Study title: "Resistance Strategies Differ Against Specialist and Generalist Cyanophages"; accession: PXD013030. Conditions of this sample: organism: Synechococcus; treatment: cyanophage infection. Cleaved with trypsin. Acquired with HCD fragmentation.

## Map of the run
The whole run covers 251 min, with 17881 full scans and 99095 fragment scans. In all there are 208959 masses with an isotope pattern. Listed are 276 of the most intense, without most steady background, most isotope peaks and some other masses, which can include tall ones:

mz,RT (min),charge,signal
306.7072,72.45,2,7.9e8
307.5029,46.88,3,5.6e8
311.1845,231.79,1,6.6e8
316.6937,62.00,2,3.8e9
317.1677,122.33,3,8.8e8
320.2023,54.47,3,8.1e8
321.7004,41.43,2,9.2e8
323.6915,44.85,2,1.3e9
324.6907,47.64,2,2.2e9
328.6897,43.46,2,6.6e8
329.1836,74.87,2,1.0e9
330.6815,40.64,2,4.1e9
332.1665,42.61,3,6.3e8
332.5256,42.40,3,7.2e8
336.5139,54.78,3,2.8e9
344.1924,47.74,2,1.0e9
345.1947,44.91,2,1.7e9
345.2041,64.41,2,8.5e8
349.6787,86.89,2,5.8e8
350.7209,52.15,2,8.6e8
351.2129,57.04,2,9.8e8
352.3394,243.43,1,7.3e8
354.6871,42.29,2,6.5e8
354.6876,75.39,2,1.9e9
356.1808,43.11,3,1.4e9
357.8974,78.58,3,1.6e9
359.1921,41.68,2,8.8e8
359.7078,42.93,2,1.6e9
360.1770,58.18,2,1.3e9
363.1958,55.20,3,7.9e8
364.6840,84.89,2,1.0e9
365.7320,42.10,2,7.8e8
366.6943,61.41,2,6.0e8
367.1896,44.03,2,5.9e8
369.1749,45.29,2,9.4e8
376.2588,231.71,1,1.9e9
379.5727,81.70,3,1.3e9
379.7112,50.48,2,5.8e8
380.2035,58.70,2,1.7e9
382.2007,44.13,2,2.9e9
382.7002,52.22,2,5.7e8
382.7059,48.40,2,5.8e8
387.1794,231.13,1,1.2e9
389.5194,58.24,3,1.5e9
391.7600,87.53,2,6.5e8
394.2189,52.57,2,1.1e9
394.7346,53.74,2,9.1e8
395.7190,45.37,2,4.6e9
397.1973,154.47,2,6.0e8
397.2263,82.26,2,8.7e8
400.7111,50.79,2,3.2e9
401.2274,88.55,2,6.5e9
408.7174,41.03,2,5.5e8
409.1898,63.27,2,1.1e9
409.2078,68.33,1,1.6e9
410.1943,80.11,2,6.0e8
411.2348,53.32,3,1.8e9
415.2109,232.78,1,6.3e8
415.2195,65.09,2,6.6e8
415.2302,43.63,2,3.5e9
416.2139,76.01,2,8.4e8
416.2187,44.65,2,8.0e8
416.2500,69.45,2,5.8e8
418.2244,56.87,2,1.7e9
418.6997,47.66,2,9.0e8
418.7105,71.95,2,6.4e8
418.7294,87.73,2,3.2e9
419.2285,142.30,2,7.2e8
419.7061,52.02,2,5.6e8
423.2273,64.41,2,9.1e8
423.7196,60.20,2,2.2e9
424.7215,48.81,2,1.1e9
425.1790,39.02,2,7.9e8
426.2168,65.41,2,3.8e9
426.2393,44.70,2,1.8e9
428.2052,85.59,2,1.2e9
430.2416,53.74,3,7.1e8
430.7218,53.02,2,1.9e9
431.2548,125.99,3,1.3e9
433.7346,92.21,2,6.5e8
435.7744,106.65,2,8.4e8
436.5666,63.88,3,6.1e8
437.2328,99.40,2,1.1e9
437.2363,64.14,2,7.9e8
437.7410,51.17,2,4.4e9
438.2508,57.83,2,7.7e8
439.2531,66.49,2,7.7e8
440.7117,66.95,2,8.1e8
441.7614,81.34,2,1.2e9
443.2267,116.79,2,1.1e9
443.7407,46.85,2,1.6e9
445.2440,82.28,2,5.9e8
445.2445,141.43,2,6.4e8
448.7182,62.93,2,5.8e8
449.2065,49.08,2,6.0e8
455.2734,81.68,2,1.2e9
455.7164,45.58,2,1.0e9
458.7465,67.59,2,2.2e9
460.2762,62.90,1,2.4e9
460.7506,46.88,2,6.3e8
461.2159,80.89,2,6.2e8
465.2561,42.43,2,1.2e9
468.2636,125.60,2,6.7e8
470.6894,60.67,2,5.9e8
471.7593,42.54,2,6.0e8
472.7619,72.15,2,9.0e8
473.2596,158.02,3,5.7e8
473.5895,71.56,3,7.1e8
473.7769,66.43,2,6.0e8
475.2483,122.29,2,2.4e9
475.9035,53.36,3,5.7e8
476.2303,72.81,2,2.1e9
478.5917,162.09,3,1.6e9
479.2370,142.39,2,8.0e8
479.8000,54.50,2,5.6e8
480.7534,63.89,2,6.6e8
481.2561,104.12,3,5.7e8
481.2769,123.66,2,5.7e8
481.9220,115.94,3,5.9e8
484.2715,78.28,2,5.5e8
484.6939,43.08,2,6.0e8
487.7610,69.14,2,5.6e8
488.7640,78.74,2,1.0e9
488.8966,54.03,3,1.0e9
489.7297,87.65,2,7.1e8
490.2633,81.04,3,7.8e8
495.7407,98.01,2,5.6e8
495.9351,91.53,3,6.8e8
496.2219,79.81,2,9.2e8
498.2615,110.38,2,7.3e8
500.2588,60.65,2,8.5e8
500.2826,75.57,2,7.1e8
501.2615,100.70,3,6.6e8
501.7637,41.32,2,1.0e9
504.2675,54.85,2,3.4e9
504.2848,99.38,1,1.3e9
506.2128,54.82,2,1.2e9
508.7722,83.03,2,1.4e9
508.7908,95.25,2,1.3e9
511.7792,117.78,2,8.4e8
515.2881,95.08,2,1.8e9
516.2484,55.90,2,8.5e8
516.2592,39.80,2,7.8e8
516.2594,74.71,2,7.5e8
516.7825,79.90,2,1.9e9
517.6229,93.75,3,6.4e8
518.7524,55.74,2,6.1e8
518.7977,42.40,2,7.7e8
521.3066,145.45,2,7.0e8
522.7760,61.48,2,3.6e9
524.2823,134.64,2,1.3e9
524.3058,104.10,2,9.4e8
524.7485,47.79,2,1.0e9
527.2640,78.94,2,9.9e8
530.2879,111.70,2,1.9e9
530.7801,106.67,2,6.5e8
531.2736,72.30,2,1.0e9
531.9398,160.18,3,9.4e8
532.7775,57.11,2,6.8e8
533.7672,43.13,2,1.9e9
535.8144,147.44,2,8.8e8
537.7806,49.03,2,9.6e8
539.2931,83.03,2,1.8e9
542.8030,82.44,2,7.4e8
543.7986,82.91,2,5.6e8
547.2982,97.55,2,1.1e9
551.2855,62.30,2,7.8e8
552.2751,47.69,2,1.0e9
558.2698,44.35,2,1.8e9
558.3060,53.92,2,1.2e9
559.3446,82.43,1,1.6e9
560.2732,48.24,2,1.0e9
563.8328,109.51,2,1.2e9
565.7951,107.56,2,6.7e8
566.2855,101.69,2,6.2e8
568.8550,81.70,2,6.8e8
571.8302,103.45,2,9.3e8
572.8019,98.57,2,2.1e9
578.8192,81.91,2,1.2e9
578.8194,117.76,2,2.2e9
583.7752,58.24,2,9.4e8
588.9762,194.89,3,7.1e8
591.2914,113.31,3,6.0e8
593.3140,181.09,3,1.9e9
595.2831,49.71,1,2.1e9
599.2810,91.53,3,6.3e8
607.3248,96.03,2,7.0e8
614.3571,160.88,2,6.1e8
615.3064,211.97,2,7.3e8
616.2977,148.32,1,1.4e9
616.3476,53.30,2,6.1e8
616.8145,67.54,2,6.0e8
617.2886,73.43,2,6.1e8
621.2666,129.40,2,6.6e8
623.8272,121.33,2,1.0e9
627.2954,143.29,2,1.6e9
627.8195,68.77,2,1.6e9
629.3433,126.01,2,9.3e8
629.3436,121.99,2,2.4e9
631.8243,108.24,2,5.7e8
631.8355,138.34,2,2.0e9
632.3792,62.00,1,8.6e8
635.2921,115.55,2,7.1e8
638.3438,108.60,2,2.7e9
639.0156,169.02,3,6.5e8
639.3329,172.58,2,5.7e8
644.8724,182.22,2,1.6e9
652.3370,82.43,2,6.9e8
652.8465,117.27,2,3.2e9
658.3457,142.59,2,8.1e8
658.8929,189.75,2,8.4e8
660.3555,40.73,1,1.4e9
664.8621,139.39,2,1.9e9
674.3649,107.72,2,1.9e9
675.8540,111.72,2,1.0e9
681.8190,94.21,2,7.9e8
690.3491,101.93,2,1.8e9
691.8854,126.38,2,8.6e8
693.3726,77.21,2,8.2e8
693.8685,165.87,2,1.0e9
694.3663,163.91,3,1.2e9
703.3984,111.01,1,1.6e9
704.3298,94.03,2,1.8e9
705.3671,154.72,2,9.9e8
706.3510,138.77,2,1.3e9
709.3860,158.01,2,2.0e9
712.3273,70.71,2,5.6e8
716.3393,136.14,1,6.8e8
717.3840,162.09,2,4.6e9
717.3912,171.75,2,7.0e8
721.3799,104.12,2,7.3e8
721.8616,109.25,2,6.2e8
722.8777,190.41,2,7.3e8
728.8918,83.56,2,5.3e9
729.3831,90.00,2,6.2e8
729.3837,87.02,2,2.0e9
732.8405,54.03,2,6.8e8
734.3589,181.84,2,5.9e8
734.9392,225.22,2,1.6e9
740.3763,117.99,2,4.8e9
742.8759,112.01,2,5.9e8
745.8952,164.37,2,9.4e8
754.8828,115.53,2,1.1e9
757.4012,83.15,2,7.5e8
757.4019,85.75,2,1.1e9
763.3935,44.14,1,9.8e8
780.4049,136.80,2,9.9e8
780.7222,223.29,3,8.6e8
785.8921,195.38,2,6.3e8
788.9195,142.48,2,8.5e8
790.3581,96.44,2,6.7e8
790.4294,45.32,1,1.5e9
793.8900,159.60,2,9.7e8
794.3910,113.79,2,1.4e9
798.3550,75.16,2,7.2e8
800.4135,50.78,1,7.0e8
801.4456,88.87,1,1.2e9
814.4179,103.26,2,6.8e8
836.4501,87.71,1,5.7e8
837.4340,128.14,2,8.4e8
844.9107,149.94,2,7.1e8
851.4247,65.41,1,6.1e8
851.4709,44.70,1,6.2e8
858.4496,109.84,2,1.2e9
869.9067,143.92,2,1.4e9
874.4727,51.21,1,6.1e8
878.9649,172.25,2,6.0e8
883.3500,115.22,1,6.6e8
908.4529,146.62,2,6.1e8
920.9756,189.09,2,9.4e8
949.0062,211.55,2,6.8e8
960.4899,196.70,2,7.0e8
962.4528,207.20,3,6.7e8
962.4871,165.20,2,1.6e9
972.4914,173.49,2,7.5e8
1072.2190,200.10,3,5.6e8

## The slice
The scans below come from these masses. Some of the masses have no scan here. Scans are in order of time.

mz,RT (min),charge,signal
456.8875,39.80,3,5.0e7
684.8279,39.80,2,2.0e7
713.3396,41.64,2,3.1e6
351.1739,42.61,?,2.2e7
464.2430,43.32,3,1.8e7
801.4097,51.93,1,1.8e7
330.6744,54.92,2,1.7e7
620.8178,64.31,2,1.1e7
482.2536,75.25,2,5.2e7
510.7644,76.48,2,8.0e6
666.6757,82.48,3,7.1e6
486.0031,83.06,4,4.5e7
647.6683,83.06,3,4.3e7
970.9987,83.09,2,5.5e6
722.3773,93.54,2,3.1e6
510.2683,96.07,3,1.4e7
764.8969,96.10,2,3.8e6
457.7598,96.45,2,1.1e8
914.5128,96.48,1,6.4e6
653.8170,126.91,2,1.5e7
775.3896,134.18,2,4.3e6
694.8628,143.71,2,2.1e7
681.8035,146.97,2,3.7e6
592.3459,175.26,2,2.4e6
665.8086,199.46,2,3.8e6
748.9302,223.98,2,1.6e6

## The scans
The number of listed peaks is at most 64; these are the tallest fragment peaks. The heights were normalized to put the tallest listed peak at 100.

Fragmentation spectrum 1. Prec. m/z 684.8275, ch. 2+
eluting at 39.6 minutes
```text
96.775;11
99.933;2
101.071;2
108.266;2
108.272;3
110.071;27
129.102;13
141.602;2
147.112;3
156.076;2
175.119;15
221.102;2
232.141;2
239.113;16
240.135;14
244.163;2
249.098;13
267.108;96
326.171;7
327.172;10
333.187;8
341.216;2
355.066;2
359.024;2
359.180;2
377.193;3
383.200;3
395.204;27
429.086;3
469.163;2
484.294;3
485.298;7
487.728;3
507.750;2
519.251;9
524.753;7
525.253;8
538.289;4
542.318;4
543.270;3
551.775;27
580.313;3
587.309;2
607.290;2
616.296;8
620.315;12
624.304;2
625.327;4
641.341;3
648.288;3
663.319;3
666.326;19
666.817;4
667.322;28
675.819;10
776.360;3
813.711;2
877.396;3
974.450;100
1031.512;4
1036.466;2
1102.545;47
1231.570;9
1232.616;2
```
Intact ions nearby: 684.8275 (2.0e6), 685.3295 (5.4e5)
Top candidate: HEKPTQEGETGR
Confidence in the match: 99%
Not ruled out: none
Interpreted peaks:
mz,ion
101.071,Q immonium
110.071,H immonium
175.119,y1
232.141,y2
239.113,a2
249.098,b2-H2O
267.108,b2
333.187,y3
377.193,b3-H2O
395.204,b3
487.728,y9^2
519.251,y5
551.775,y10^2
607.290,y11-H2O^2
616.296,y11^2
648.288,y6
675.819,parent-H2O^2
877.396,y8
974.450,y9
1036.466,b9
1102.545,y10

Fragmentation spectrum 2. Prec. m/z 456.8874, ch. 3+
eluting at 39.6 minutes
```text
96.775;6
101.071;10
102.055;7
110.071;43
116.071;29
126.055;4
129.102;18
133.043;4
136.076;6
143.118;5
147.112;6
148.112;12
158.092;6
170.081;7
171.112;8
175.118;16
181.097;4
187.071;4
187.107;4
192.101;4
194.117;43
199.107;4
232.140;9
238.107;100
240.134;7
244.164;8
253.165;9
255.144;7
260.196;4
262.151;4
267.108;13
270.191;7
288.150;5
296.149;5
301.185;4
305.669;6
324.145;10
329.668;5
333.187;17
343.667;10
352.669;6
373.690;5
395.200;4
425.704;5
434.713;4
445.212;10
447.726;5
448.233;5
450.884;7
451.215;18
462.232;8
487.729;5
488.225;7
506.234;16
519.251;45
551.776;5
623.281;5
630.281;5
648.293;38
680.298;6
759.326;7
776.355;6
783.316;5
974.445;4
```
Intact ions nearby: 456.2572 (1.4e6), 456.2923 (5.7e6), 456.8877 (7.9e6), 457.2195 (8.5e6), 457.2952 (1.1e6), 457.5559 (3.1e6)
Same neutral mass as scan 1, in a different charge state and at about the same time. Shared peaks include scan 1's y1, y2, y3, y5, y6, y9, y9^2 and y10^2.
Top candidate: HEKPTQEGETGR
Confidence in the match: 99%
Not ruled out: none
Interpreted peaks:
mz,ion
101.071,Q immonium
102.055,E immonium
110.071,H immonium
158.092,y1-NH3
175.118,y1
232.140,y2
267.108,b2
288.150,b5-H2O^2
333.187,y3
352.669,b6-NH3^2
395.200,b3
425.704,b7^2
450.884,parent-H2O^3
451.215,parent-NH3^3
462.232,y4
487.729,y9^2
519.251,y5
551.776,y10^2
630.281,y6-H2O
648.293,y6
759.326,y7-NH3
776.355,y7
974.445,y9

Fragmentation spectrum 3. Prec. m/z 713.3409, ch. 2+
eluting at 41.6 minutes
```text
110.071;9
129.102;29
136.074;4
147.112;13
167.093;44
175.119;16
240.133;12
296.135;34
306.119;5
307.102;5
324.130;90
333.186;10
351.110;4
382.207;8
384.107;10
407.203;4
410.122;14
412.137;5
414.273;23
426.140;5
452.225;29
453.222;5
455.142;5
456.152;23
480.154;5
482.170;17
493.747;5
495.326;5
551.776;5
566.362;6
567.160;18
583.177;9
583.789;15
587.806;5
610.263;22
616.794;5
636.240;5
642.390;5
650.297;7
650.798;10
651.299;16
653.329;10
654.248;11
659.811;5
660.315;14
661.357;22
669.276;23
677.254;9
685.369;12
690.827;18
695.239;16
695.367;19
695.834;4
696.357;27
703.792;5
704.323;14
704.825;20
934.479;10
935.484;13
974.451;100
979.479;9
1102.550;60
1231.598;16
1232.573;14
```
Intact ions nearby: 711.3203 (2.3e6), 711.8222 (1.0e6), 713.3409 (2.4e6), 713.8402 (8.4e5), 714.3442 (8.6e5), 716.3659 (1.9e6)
Top candidate: [+57.0215]-HEKPTQEGETGR
Confidence in the match: 20%
Not ruled out: H[+57.0215]EKPTQEGETGR (20%); anything else (60%)
Interpreted peaks, taking the likeliest candidate:
mz,ion
110.071,H immonium
167.093,a1
175.119,y1
296.135,a2
306.119,b2-H2O
324.130,b2
333.186,y3
452.225,b3
551.776,y10^2
704.323,parent-H2O^2
704.825,parent-NH3^2
974.451,y9
1102.550,y10
1231.598,y11

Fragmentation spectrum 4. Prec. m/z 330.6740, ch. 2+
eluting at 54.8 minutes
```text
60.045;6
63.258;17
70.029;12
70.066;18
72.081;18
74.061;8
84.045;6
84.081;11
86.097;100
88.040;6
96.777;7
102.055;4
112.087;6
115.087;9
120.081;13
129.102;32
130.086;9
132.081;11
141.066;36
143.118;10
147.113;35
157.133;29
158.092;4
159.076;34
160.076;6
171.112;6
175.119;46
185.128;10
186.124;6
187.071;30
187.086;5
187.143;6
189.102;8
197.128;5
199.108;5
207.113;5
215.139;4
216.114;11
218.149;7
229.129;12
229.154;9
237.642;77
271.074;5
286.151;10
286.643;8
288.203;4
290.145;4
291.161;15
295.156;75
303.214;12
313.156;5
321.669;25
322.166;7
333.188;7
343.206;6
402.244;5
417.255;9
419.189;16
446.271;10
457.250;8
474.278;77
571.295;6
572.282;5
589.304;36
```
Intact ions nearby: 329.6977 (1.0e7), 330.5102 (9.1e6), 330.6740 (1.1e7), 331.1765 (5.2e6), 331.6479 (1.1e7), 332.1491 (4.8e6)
Top candidate: no confident match

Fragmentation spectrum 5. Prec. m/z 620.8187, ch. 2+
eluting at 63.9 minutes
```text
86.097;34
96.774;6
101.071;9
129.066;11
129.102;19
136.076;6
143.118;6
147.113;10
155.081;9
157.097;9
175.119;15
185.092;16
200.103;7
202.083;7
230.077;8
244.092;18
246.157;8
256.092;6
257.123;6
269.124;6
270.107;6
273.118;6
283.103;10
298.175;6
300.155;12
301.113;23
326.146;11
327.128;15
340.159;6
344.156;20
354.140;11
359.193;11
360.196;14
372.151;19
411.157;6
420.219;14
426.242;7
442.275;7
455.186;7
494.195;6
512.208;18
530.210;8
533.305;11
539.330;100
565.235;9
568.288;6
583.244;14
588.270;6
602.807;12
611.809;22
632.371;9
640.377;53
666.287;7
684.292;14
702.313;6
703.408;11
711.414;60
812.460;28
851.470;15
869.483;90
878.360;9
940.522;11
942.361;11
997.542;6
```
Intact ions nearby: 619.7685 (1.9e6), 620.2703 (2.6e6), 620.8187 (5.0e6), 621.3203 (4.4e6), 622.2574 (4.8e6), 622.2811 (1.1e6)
Top candidate: AGDGAGTATPPVAR
Confidence in the match: 99%
Not ruled out: none
Interpreted peaks:
mz,ion
101.071,a2
129.066,b2
175.119,y1
230.077,int GDG
244.092,b3
246.157,y2
273.118,a4
283.103,b4-H2O
301.113,b4
344.156,a5
354.140,b5-H2O
372.151,b5
411.157,b6-H2O
426.242,y9-H2O^2
442.275,y4
512.208,b7-H2O
539.330,y5
583.244,b8-H2O
611.809,parent-H2O^2
640.377,y6
684.292,b9-H2O
711.414,y7
812.460,y8
851.470,y9-H2O
869.483,y9
940.522,y10
997.542,y11

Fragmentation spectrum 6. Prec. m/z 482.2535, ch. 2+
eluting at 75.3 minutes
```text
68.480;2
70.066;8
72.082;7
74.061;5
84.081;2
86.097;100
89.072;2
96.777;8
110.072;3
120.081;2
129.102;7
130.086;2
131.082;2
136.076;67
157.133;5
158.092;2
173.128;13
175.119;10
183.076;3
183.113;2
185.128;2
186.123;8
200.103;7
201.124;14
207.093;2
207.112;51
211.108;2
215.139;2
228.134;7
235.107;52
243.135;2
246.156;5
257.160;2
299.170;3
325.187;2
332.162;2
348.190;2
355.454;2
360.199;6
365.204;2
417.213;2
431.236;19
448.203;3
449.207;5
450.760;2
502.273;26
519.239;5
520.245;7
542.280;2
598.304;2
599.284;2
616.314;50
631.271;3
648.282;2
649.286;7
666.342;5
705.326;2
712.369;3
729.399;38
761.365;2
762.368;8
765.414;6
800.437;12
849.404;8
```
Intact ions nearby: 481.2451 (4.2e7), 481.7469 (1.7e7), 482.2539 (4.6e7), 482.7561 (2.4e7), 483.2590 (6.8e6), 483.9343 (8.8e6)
Top candidate: YALNAANAR
Confidence in the match: 99%
Not ruled out: none
Interpreted peaks:
mz,ion
86.097,L/I immonium
136.076,Y immonium
157.133,int AL-CO
158.092,y1-NH3
175.119,y1
185.128,int AL
207.112,a2
228.134,int LN
235.107,b2
246.156,y2
299.170,int ALN
348.190,b3
360.199,y3
365.204,y7^2
431.236,y4
502.273,y5
599.284,y6-NH3
616.314,y6
712.369,y7-NH3
729.399,y7
800.437,y8

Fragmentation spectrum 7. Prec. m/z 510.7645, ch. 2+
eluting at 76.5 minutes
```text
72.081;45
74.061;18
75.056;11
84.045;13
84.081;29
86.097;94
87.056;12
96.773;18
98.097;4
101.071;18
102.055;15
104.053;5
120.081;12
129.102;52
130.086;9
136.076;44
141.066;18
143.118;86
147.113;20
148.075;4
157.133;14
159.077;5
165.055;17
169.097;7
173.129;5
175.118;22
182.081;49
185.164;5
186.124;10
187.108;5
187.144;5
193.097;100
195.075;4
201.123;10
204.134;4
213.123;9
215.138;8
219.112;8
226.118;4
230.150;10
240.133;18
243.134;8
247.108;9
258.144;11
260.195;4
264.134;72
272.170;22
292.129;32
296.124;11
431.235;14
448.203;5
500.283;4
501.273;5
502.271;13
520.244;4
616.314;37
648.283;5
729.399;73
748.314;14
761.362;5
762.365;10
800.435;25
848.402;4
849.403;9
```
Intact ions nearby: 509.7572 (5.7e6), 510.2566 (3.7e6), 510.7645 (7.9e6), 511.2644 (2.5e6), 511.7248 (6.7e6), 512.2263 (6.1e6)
Against scan 6, this peptide measures about 57.02 Da heavier. Shared peaks include scan 6's y1, y4, y5, y6, y7 and y8. Shifted by that mass: scan 6's b2 to 292.129.
Top candidate: [+57.0215]-YALNAANAR
Confidence in the match: 85%
Not ruled out: anything else (15%)
Interpreted peaks:
mz,ion
86.097,L/I immonium
87.056,N immonium
136.076,Y immonium
175.118,y1
193.097,a1
264.134,a2
292.129,b2
431.235,y4
502.271,y5
616.314,y6
729.399,y7
800.435,y8

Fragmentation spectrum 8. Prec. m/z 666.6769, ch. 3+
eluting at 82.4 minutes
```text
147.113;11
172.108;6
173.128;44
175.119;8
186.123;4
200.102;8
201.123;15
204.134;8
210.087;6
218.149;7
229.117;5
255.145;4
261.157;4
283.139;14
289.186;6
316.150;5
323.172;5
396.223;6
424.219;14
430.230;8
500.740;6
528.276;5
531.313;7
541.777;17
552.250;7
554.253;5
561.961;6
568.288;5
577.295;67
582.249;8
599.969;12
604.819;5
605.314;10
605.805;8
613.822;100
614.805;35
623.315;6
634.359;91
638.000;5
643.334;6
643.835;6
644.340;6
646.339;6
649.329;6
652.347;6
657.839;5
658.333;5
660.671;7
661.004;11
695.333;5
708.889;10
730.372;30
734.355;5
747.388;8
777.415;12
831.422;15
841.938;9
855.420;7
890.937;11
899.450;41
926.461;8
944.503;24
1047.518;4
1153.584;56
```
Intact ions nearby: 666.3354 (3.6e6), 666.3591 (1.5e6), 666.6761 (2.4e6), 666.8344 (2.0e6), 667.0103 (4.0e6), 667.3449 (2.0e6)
Top candidate: SIDEHIQKDK[+57.0215]TDIEAAK
Confidence in the match: 50%
Not ruled out: SIDEHIQKD[+57.0215]KTDIEAAK (15%); SIDEHIQK[+57.0215]DKTDIEAAK (5%); anything else (30%)
Interpreted peaks, taking the likeliest candidate:
mz,ion
147.113,y1
173.128,a2
201.123,b2
218.149,y2
289.186,y3
316.150,b3
531.313,y5
554.253,a5
582.249,b5
599.969,y15^3
643.334,y11-H2O^2
643.835,y11-NH3^2
644.340,y11-NH3^2+i
646.339,y6
652.347,y11^2
660.671,parent-H2O^3
661.004,parent-NH3^3
695.333,b6
708.889,y12^2
734.355,b12^2
747.388,y7
777.415,y13^2
841.938,y14^2
855.420,b14^2
890.937,b15^2
899.450,y15^2
926.461,b16^2

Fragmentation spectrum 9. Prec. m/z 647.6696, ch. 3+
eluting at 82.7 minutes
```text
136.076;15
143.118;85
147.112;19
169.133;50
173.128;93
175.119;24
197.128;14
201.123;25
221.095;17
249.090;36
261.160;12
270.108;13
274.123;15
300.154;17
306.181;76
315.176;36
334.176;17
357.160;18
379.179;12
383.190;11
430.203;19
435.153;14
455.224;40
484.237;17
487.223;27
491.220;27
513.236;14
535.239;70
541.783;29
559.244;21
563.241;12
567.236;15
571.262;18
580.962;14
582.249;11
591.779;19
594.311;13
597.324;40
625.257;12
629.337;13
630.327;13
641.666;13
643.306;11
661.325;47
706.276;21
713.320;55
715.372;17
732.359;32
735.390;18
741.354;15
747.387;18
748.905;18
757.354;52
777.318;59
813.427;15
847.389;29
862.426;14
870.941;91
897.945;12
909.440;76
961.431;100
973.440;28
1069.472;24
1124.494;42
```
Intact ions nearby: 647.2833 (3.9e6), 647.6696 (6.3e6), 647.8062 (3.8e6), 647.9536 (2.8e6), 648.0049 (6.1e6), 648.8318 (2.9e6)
Top candidate: SIDEHIQKDKTDIEAAK
Confidence in the match: 90%
Not ruled out: none
Interpreted peaks:
mz,ion
147.112,y1
173.128,a2
201.123,b2
580.962,y15^3
582.249,b5
641.666,parent-H2O^3
747.387,y7
748.905,y13^2
813.427,y14^2
862.426,b15^2
870.941,y15^2
897.945,b16^2

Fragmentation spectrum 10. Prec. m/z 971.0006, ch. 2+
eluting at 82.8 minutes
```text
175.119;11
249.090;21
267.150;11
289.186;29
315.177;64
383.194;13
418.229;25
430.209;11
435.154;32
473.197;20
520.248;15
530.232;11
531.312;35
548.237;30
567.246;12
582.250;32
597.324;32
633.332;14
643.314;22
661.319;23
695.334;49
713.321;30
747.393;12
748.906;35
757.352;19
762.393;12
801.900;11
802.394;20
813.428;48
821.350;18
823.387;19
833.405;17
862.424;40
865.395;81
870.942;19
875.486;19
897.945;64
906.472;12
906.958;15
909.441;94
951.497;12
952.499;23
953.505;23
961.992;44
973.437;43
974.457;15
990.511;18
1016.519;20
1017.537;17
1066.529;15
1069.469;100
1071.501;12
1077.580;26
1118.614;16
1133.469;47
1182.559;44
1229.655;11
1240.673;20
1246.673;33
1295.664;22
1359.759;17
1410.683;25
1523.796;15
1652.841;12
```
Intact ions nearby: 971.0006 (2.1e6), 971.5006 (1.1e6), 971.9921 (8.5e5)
Same neutral mass as scan 9, in a different charge state and at about the same time. The peaks in common include scan 9's b5, b15^2, b16^2, y7, y13^2, y14^2 and y15^2.
Top candidate: SIDEHIQKDKTDIEAAK
Confidence in the match: 99%
Not ruled out: none
Interpreted peaks:
mz,ion
289.186,y3
418.229,y4
531.312,y5
582.250,b5
695.334,b6
747.393,y7
748.906,y13^2
762.393,b13^2
813.428,y14^2
823.387,b7
862.424,b15^2
870.942,y15^2
875.486,y8
897.945,b16^2
951.497,b8
961.992,parent-H2O^2
990.511,y9
1066.529,b9
1118.614,y10
1229.655,y11-NH3
1246.673,y11
1295.664,b11
1359.759,y12
1410.683,b12
1523.796,b13
1652.841,b14

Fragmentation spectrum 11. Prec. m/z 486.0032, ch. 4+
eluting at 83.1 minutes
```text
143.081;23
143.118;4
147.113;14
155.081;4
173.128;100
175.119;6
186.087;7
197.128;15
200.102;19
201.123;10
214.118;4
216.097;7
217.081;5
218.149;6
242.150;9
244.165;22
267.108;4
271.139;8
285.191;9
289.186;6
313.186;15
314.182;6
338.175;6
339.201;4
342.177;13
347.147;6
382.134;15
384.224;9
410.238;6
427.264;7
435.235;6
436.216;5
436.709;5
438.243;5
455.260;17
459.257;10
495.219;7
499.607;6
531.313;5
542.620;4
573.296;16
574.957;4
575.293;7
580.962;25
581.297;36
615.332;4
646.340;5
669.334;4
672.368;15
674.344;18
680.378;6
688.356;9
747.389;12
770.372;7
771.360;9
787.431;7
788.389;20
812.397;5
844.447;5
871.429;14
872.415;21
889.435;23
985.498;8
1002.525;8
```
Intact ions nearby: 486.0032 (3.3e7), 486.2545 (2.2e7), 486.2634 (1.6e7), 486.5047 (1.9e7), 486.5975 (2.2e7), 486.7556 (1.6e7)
The same neutral mass as scan 10, in a different charge state and at about the same time. Shared peaks include scan 10's y3, y5 and y7.
Top candidate: SIDEHIQKDKTDIEAAK
Confidence in the match: 99%
Not ruled out: none
Interpreted peaks:
mz,ion
147.113,y1
173.128,a2
201.123,b2
218.149,y2
289.186,y3
382.134,int DEH
438.243,y8^2
495.219,int IDEH
499.607,y13^3
531.313,y5
542.620,y14^3
575.293,b15^3
580.962,y15^3
581.297,y15^3+i
646.340,y6
680.378,y12^2
747.389,y7
889.435,b16-NH3^2
Further peaks fit a co-eluting peptide: AAAGALITNTNSQPK (3+), giving b2 143.081, b3 214.118, y2 244.165, b4 271.139, b5 342.177, b6 455.260, y4 459.257, y5 573.296, y6 674.344, y7 788.389, y9 1002.525

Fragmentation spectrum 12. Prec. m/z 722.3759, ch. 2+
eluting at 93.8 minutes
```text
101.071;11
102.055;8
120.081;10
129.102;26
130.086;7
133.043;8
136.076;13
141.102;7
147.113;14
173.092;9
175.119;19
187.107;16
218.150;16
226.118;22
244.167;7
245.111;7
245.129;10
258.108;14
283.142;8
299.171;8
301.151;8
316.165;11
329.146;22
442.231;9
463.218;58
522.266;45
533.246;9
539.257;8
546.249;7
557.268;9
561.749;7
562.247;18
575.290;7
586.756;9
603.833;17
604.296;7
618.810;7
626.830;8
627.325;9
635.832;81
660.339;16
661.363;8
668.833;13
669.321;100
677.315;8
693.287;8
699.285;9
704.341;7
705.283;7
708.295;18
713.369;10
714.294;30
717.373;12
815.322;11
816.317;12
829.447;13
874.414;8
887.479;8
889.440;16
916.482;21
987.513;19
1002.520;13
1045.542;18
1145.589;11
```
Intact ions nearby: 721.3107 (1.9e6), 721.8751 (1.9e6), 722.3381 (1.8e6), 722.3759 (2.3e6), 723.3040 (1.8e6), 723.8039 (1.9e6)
Top candidate: IGQGTASGGAVEGIAR
Confidence in the match: 80%
Not ruled out: anything else (20%)
Interpreted peaks:
mz,ion
101.071,Q immonium
102.055,E immonium
175.119,y1
299.171,b3
713.369,parent-H2O^2
829.447,y9
916.482,y10
987.513,y11
1145.589,y13

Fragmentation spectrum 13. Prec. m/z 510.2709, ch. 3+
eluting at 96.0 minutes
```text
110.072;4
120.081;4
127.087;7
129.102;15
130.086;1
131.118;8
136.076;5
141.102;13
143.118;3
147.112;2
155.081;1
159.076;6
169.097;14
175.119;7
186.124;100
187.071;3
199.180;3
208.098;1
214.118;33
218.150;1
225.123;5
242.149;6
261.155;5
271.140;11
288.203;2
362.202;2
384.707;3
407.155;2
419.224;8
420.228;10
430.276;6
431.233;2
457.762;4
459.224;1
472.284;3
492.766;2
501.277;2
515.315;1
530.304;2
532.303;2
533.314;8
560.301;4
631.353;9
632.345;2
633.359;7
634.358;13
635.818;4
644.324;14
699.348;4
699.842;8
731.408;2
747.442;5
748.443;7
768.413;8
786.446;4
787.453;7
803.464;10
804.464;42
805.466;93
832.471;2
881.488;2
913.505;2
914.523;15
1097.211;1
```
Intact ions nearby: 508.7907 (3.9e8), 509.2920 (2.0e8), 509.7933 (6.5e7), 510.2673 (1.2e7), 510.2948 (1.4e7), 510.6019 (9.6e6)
Top candidate: LQYDQLHTVQQR
Confidence in the match: 90%
Not ruled out: none
Interpreted peaks:
mz,ion
110.072,H immonium
136.076,Y immonium
175.119,y1
225.123,b2-NH3
242.149,b2
384.707,y6^2
431.233,y3
530.304,y4
631.353,y5
635.818,y10-NH3^2
644.324,y10^2
699.348,y11-H2O^2
699.842,y11-NH3^2
768.413,y6
881.488,y7

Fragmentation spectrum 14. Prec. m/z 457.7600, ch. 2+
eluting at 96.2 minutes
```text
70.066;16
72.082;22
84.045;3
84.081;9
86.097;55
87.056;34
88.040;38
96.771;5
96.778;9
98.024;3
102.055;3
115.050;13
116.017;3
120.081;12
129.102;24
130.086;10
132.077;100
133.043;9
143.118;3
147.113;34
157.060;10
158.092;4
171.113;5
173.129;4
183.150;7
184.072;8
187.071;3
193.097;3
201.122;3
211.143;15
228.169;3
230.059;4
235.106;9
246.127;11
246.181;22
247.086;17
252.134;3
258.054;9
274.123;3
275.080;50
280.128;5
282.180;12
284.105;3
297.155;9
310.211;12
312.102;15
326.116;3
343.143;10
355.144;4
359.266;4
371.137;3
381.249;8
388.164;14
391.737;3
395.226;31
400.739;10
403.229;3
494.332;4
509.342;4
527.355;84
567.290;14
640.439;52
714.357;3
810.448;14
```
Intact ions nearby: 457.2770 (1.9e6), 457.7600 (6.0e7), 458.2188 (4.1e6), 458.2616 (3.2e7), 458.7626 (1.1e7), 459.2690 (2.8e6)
Top candidate: NC[+57.0215]LAPIVK
Confidence in the match: 99%
Not ruled out: none
Interpreted peaks:
mz,ion
70.066,P immonium
72.082,V immonium
84.081,K-NH3 immonium
86.097,L/I immonium
87.056,a1
129.102,y1-H2O
130.086,y1-NH3
133.043,C(cam) immonium
147.113,y1
183.150,int PI-CO
211.143,int PI
228.169,y2-H2O
246.127,int C[+57.0215]L-CO
246.181,y2
247.086,a2
258.054,b2-NH3
274.123,int C[+57.0215]L
275.080,b2
282.180,int LAP
310.211,int PIV
359.266,y3
371.137,b3-NH3
381.249,int APIV
388.164,b3
400.739,y7^2
527.355,y5
640.439,y6

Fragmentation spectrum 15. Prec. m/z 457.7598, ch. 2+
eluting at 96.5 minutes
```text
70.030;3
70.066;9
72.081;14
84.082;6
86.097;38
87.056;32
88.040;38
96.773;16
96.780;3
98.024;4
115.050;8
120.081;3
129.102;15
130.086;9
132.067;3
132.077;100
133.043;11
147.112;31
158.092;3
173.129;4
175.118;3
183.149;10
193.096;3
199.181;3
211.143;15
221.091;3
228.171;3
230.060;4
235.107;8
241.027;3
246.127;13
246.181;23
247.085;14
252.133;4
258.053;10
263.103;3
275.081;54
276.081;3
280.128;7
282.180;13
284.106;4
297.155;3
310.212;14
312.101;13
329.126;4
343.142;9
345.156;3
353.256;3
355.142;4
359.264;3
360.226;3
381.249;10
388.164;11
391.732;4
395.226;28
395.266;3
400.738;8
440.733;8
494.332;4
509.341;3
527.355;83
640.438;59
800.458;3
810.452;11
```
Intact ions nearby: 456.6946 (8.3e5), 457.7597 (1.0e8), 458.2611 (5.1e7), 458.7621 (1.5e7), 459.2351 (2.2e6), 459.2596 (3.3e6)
Same precursor as scan 14 and at about the same time. The peaks in common include that scan's b2, b3, y1, y2, y3, y5, y6 and y7^2.
Top candidate: NC[+57.0215]LAPIVK
Confidence in the match: 99%
Not ruled out: none
Interpreted peaks:
mz,ion
70.066,P immonium
72.081,V immonium
84.082,K-NH3 immonium
86.097,L/I immonium
87.056,a1
129.102,y1-H2O
130.086,y1-NH3
133.043,C(cam) immonium
147.112,y1
183.149,int PI-CO
211.143,int PI
228.171,y2-H2O
246.181,y2
247.085,a2
258.053,b2-NH3
275.081,b2
282.180,int LAP
310.212,int PIV
345.156,int C[+57.0215]LA
359.264,y3
381.249,int APIV
388.164,b3
395.266,int LAPI
400.738,y7^2
527.355,y5
640.438,y6

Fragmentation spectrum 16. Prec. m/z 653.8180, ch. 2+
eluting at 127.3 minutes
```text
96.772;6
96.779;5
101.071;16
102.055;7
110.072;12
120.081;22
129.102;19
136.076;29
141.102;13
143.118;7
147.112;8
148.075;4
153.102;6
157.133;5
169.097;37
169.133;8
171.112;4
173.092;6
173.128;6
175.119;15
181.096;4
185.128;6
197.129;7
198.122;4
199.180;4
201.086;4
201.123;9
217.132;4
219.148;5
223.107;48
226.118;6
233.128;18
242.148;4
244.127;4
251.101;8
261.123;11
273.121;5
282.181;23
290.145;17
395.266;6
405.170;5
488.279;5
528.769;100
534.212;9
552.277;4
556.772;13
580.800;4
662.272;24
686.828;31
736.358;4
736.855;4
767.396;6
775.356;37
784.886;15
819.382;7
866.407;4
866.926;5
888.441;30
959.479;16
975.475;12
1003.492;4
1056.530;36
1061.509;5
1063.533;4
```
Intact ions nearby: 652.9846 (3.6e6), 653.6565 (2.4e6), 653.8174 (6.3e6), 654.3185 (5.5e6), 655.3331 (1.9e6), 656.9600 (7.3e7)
Top candidate: SYPALLQEDDR
Confidence in the match: 99%
Not ruled out: none
Interpreted peaks:
mz,ion
101.071,Q immonium
102.055,E immonium
136.076,Y immonium
141.102,int PA-CO
157.133,int AL-CO
169.097,int PA
175.119,y1
185.128,int AL
223.107,a2
233.128,int YP-CO
242.148,int LQ
251.101,b2
261.123,int YP
273.121,y2-NH3
282.181,int PAL
290.145,y2
395.266,int PALL
405.170,y3
528.769,y9^2
534.212,y4
662.272,y5
775.356,y6
888.441,y7
959.479,y8
1056.530,y9

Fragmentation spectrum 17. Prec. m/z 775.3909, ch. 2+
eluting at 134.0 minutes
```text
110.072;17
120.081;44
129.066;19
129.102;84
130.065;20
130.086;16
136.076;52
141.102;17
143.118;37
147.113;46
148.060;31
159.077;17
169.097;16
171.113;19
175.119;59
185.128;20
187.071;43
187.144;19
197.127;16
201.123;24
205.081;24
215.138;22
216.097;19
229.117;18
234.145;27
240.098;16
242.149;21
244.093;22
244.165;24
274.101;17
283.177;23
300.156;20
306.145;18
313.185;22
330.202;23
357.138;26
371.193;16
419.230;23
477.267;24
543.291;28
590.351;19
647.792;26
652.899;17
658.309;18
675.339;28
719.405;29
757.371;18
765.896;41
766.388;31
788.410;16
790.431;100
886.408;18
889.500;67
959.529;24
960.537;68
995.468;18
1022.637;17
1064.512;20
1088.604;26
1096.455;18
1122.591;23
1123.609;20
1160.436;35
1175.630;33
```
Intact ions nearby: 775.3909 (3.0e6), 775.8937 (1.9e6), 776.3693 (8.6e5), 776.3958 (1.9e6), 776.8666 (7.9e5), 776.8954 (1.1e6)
Top candidate: ADSTSQAVAELSGVSK
Confidence in the match: 99%
Not ruled out: none
Interpreted peaks:
mz,ion
129.102,y1-H2O
130.086,y1-NH3
147.113,y1
159.077,a2
187.071,b2
234.145,y2
242.149,int AVA
274.101,b3
300.156,int VAE
357.138,b4-H2O
371.193,int AVAE
477.267,y5
590.351,y6
766.388,parent-H2O^2
790.431,y8
889.500,y9
960.537,y10
1088.604,y11
1175.630,y12

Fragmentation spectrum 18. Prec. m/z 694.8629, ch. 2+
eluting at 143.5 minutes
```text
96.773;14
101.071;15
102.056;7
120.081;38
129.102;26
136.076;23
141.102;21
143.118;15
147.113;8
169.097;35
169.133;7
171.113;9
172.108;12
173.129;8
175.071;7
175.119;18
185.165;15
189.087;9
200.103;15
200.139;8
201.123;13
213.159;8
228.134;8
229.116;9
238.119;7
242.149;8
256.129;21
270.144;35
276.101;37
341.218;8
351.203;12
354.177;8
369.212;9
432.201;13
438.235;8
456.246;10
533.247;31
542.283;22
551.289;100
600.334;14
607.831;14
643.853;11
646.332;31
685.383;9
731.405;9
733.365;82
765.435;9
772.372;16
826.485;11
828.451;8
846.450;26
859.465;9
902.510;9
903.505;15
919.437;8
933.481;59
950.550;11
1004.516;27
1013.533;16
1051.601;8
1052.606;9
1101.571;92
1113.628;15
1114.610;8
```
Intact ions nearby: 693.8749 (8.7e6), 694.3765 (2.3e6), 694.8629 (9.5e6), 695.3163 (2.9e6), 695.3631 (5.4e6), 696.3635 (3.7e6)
Top candidate: SSLPASLSLTRPC[+57.0215]
Confidence in the match: 99%
Not ruled out: none
Interpreted peaks:
mz,ion
141.102,int PA-CO
169.097,int PA
173.129,int SL-CO
175.071,b2
201.123,int SL
238.119,int PAS-H2O
256.129,int PAS
270.144,b3-H2O
276.101,y2
369.212,int SLPA
432.201,y3
438.235,b5-H2O
456.246,b5
533.247,y4
542.283,y10-H2O^2
551.289,y10^2
607.831,y11^2
646.332,y5
733.365,y6
846.450,y7
933.481,y8
1004.516,y9
1101.571,y10
1113.628,b11

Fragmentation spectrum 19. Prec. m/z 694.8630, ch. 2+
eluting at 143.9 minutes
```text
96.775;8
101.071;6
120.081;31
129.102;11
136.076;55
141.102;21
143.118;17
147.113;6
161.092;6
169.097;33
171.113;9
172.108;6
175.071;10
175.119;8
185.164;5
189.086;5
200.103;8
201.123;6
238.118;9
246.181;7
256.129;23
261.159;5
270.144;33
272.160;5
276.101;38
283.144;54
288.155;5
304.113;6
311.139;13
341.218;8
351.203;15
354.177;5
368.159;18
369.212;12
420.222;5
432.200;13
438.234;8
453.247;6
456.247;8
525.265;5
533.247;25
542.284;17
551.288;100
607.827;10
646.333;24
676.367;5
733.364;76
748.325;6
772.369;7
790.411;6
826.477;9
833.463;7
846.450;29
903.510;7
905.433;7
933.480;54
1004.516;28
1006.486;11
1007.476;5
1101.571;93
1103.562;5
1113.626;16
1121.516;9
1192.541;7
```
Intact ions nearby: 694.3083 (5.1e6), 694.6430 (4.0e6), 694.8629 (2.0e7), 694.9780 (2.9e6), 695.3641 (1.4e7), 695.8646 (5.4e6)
The same precursor as scan 18 and at about the same time. Recurring here: scan 18's y5, y6, y7, y8, y9, y10, y10^2 and y11^2.
Top candidate: SSLPASLSLTRPC[+57.0215]
Confidence in the match: 99%
Not ruled out: none
Interpreted peaks:
mz,ion
141.102,int PA-CO
169.097,int PA
175.071,b2
201.123,int SL
238.118,int PAS-H2O
256.129,int PAS
270.144,b3-H2O
272.160,int ASL
276.101,y2
288.155,b3
369.212,int SLPA
432.200,y3
438.234,b5-H2O
456.247,b5
525.265,b6-H2O
533.247,y4
542.284,y10-H2O^2
551.288,y10^2
607.827,y11^2
646.333,y5
733.364,y6
846.450,y7
933.480,y8
1004.516,y9
1101.571,y10
1113.626,b11

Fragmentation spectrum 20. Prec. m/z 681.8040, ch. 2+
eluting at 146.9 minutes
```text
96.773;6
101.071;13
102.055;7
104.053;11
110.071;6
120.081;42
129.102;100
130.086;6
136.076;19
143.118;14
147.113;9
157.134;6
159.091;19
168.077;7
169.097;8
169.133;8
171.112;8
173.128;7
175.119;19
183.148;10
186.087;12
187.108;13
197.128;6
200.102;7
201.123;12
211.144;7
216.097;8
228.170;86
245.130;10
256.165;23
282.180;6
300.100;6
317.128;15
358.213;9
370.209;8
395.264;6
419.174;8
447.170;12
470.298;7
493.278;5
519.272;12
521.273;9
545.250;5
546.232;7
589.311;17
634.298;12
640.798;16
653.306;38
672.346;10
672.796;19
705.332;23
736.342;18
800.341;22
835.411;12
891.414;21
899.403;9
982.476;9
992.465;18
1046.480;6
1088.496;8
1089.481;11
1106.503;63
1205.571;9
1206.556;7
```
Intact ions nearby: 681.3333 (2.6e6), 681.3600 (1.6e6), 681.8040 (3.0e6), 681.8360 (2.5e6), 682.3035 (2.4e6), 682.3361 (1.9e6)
Top candidate: QGMFVM[+15.9949]PFM[+15.9949]SR
Confidence in the match: 99%
Not ruled out: none
Interpreted peaks:
mz,ion
101.071,a1
104.053,M immonium
120.081,F immonium
168.077,b2-H2O
175.119,y1
186.087,b2
300.100,b3-NH3
317.128,b3
447.170,b4-NH3
545.250,b5-H2O
546.232,b5-NH3
589.311,y5-CH4SO
653.306,y5
672.796,parent-H2O^2
736.342,y6-CH4SO
800.341,y6
835.411,y7-CH4SO
899.403,y7
982.476,y8-CH4SO
1046.480,y8

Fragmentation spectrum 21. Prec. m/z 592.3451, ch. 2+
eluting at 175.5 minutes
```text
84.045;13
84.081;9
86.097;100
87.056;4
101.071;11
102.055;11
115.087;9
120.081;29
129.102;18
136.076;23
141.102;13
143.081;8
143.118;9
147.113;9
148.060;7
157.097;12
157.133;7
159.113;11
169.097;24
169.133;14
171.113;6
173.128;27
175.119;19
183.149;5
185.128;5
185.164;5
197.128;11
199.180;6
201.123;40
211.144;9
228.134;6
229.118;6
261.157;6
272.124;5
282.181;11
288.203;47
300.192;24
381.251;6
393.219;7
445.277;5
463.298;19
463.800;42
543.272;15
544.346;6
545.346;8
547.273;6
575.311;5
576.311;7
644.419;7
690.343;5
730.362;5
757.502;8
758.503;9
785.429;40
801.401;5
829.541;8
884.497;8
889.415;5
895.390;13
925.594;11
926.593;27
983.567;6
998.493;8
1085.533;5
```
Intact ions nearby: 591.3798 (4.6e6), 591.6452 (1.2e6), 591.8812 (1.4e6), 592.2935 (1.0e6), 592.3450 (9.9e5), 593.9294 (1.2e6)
Top candidate: SLVVPVWVER
Confidence in the match: 90%
Not ruled out: none
Interpreted peaks:
mz,ion
84.045,E-H2O immonium
86.097,L/I immonium
102.055,E immonium
173.128,a2
175.119,y1
201.123,b2
282.181,b3-H2O
300.192,b3
381.251,b4-H2O
393.219,y6^2
785.429,y6
884.497,y7
983.567,y8

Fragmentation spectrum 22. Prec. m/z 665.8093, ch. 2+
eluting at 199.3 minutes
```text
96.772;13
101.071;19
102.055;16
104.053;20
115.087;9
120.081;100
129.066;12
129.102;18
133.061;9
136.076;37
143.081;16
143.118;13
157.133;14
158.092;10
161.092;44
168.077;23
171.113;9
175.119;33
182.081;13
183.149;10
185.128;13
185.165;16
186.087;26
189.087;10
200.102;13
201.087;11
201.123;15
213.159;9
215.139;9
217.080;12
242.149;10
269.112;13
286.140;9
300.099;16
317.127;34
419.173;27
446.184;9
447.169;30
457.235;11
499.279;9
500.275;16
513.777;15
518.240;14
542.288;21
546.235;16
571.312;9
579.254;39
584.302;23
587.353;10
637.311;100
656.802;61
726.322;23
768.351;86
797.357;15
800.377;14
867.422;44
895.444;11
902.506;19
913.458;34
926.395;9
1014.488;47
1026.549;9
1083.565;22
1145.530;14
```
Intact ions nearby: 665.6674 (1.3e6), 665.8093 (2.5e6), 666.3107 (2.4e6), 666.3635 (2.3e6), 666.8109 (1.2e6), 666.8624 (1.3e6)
Relative to scan 20, this peptide measures about 31.99 Da lighter. The peaks in common include scan 20's b2, b3 and y1. Shifted by that mass: scan 20's y6 to 768.351, y7 to 867.422, y8 to 1014.488.
Top candidate: QGMFVMPFMSR
Confidence in the match: 99%
Not ruled out: none
Interpreted peaks:
mz,ion
101.071,a1
104.053,M immonium
120.081,F immonium
158.092,a2
168.077,b2-H2O
175.119,y1
186.087,b2
300.099,b3-NH3
317.127,b3
446.184,b4-H2O
447.169,b4-NH3
546.235,b5-NH3
637.311,y5
656.802,parent-H2O^2
768.351,y6
867.422,y7
1014.488,y8
1145.530,y9

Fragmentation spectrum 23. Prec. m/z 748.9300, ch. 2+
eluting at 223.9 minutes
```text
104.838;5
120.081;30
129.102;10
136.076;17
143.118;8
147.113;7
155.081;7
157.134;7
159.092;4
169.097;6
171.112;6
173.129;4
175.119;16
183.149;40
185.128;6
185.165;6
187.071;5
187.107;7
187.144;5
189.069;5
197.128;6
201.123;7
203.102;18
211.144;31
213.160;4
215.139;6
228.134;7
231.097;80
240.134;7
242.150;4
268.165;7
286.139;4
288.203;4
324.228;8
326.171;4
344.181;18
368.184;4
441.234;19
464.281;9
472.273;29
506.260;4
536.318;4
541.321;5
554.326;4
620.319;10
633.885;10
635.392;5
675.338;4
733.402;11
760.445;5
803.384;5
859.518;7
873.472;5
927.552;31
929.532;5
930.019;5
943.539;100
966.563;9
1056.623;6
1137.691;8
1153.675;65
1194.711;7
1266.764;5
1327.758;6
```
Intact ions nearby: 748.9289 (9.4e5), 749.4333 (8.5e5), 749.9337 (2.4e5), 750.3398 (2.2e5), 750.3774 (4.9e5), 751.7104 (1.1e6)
Top candidate: TELPIPLLSLGGMR
Confidence in the match: 98%
Not ruled out: none
Interpreted peaks:
mz,ion
143.118,int LG-CO
171.112,int LG
173.129,int LS-CO
175.119,y1
183.149,int LP-CO
189.069,int GM
201.123,int LS
203.102,a2
211.144,int LP
228.134,int LGG
231.097,b2
324.228,int LPI
326.171,b3-H2O
344.181,b3
441.234,b4
472.273,y9^2
620.319,y6
633.885,y12^2
733.402,y7
943.539,y9
1056.623,y10
1153.675,y11
1266.764,y12

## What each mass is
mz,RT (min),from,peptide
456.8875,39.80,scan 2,HEKPTQEGETGR
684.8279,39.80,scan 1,HEKPTQEGETGR
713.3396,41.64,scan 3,[+57.0215]-HEKPTQEGETGR (only a guess)
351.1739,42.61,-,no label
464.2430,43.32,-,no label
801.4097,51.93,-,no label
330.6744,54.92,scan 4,no label
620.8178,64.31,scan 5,AGDGAGTATPPVAR
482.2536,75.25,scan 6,YALNAANAR
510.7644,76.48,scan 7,[+57.0215]-YALNAANAR
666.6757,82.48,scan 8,SIDEHIQKDK[+57.0215]TDIEAAK (uncertain)
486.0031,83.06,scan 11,SIDEHIQKDKTDIEAAK
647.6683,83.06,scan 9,SIDEHIQKDKTDIEAAK
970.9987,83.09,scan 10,SIDEHIQKDKTDIEAAK
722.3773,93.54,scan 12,IGQGTASGGAVEGIAR (uncertain)
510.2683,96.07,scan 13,LQYDQLHTVQQR
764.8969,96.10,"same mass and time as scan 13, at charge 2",LQYDQLHTVQQR
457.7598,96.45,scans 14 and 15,NC[+57.0215]LAPIVK
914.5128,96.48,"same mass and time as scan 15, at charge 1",NC[+57.0215]LAPIVK
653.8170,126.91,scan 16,SYPALLQEDDR
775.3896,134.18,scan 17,ADSTSQAVAELSGVSK
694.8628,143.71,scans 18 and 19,SSLPASLSLTRPC[+57.0215]
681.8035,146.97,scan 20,QGMFVM[+15.9949]PFM[+15.9949]SR
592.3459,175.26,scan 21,SLVVPVWVER
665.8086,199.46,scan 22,QGMFVMPFMSR
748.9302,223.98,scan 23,TELPIPLLSLGGMR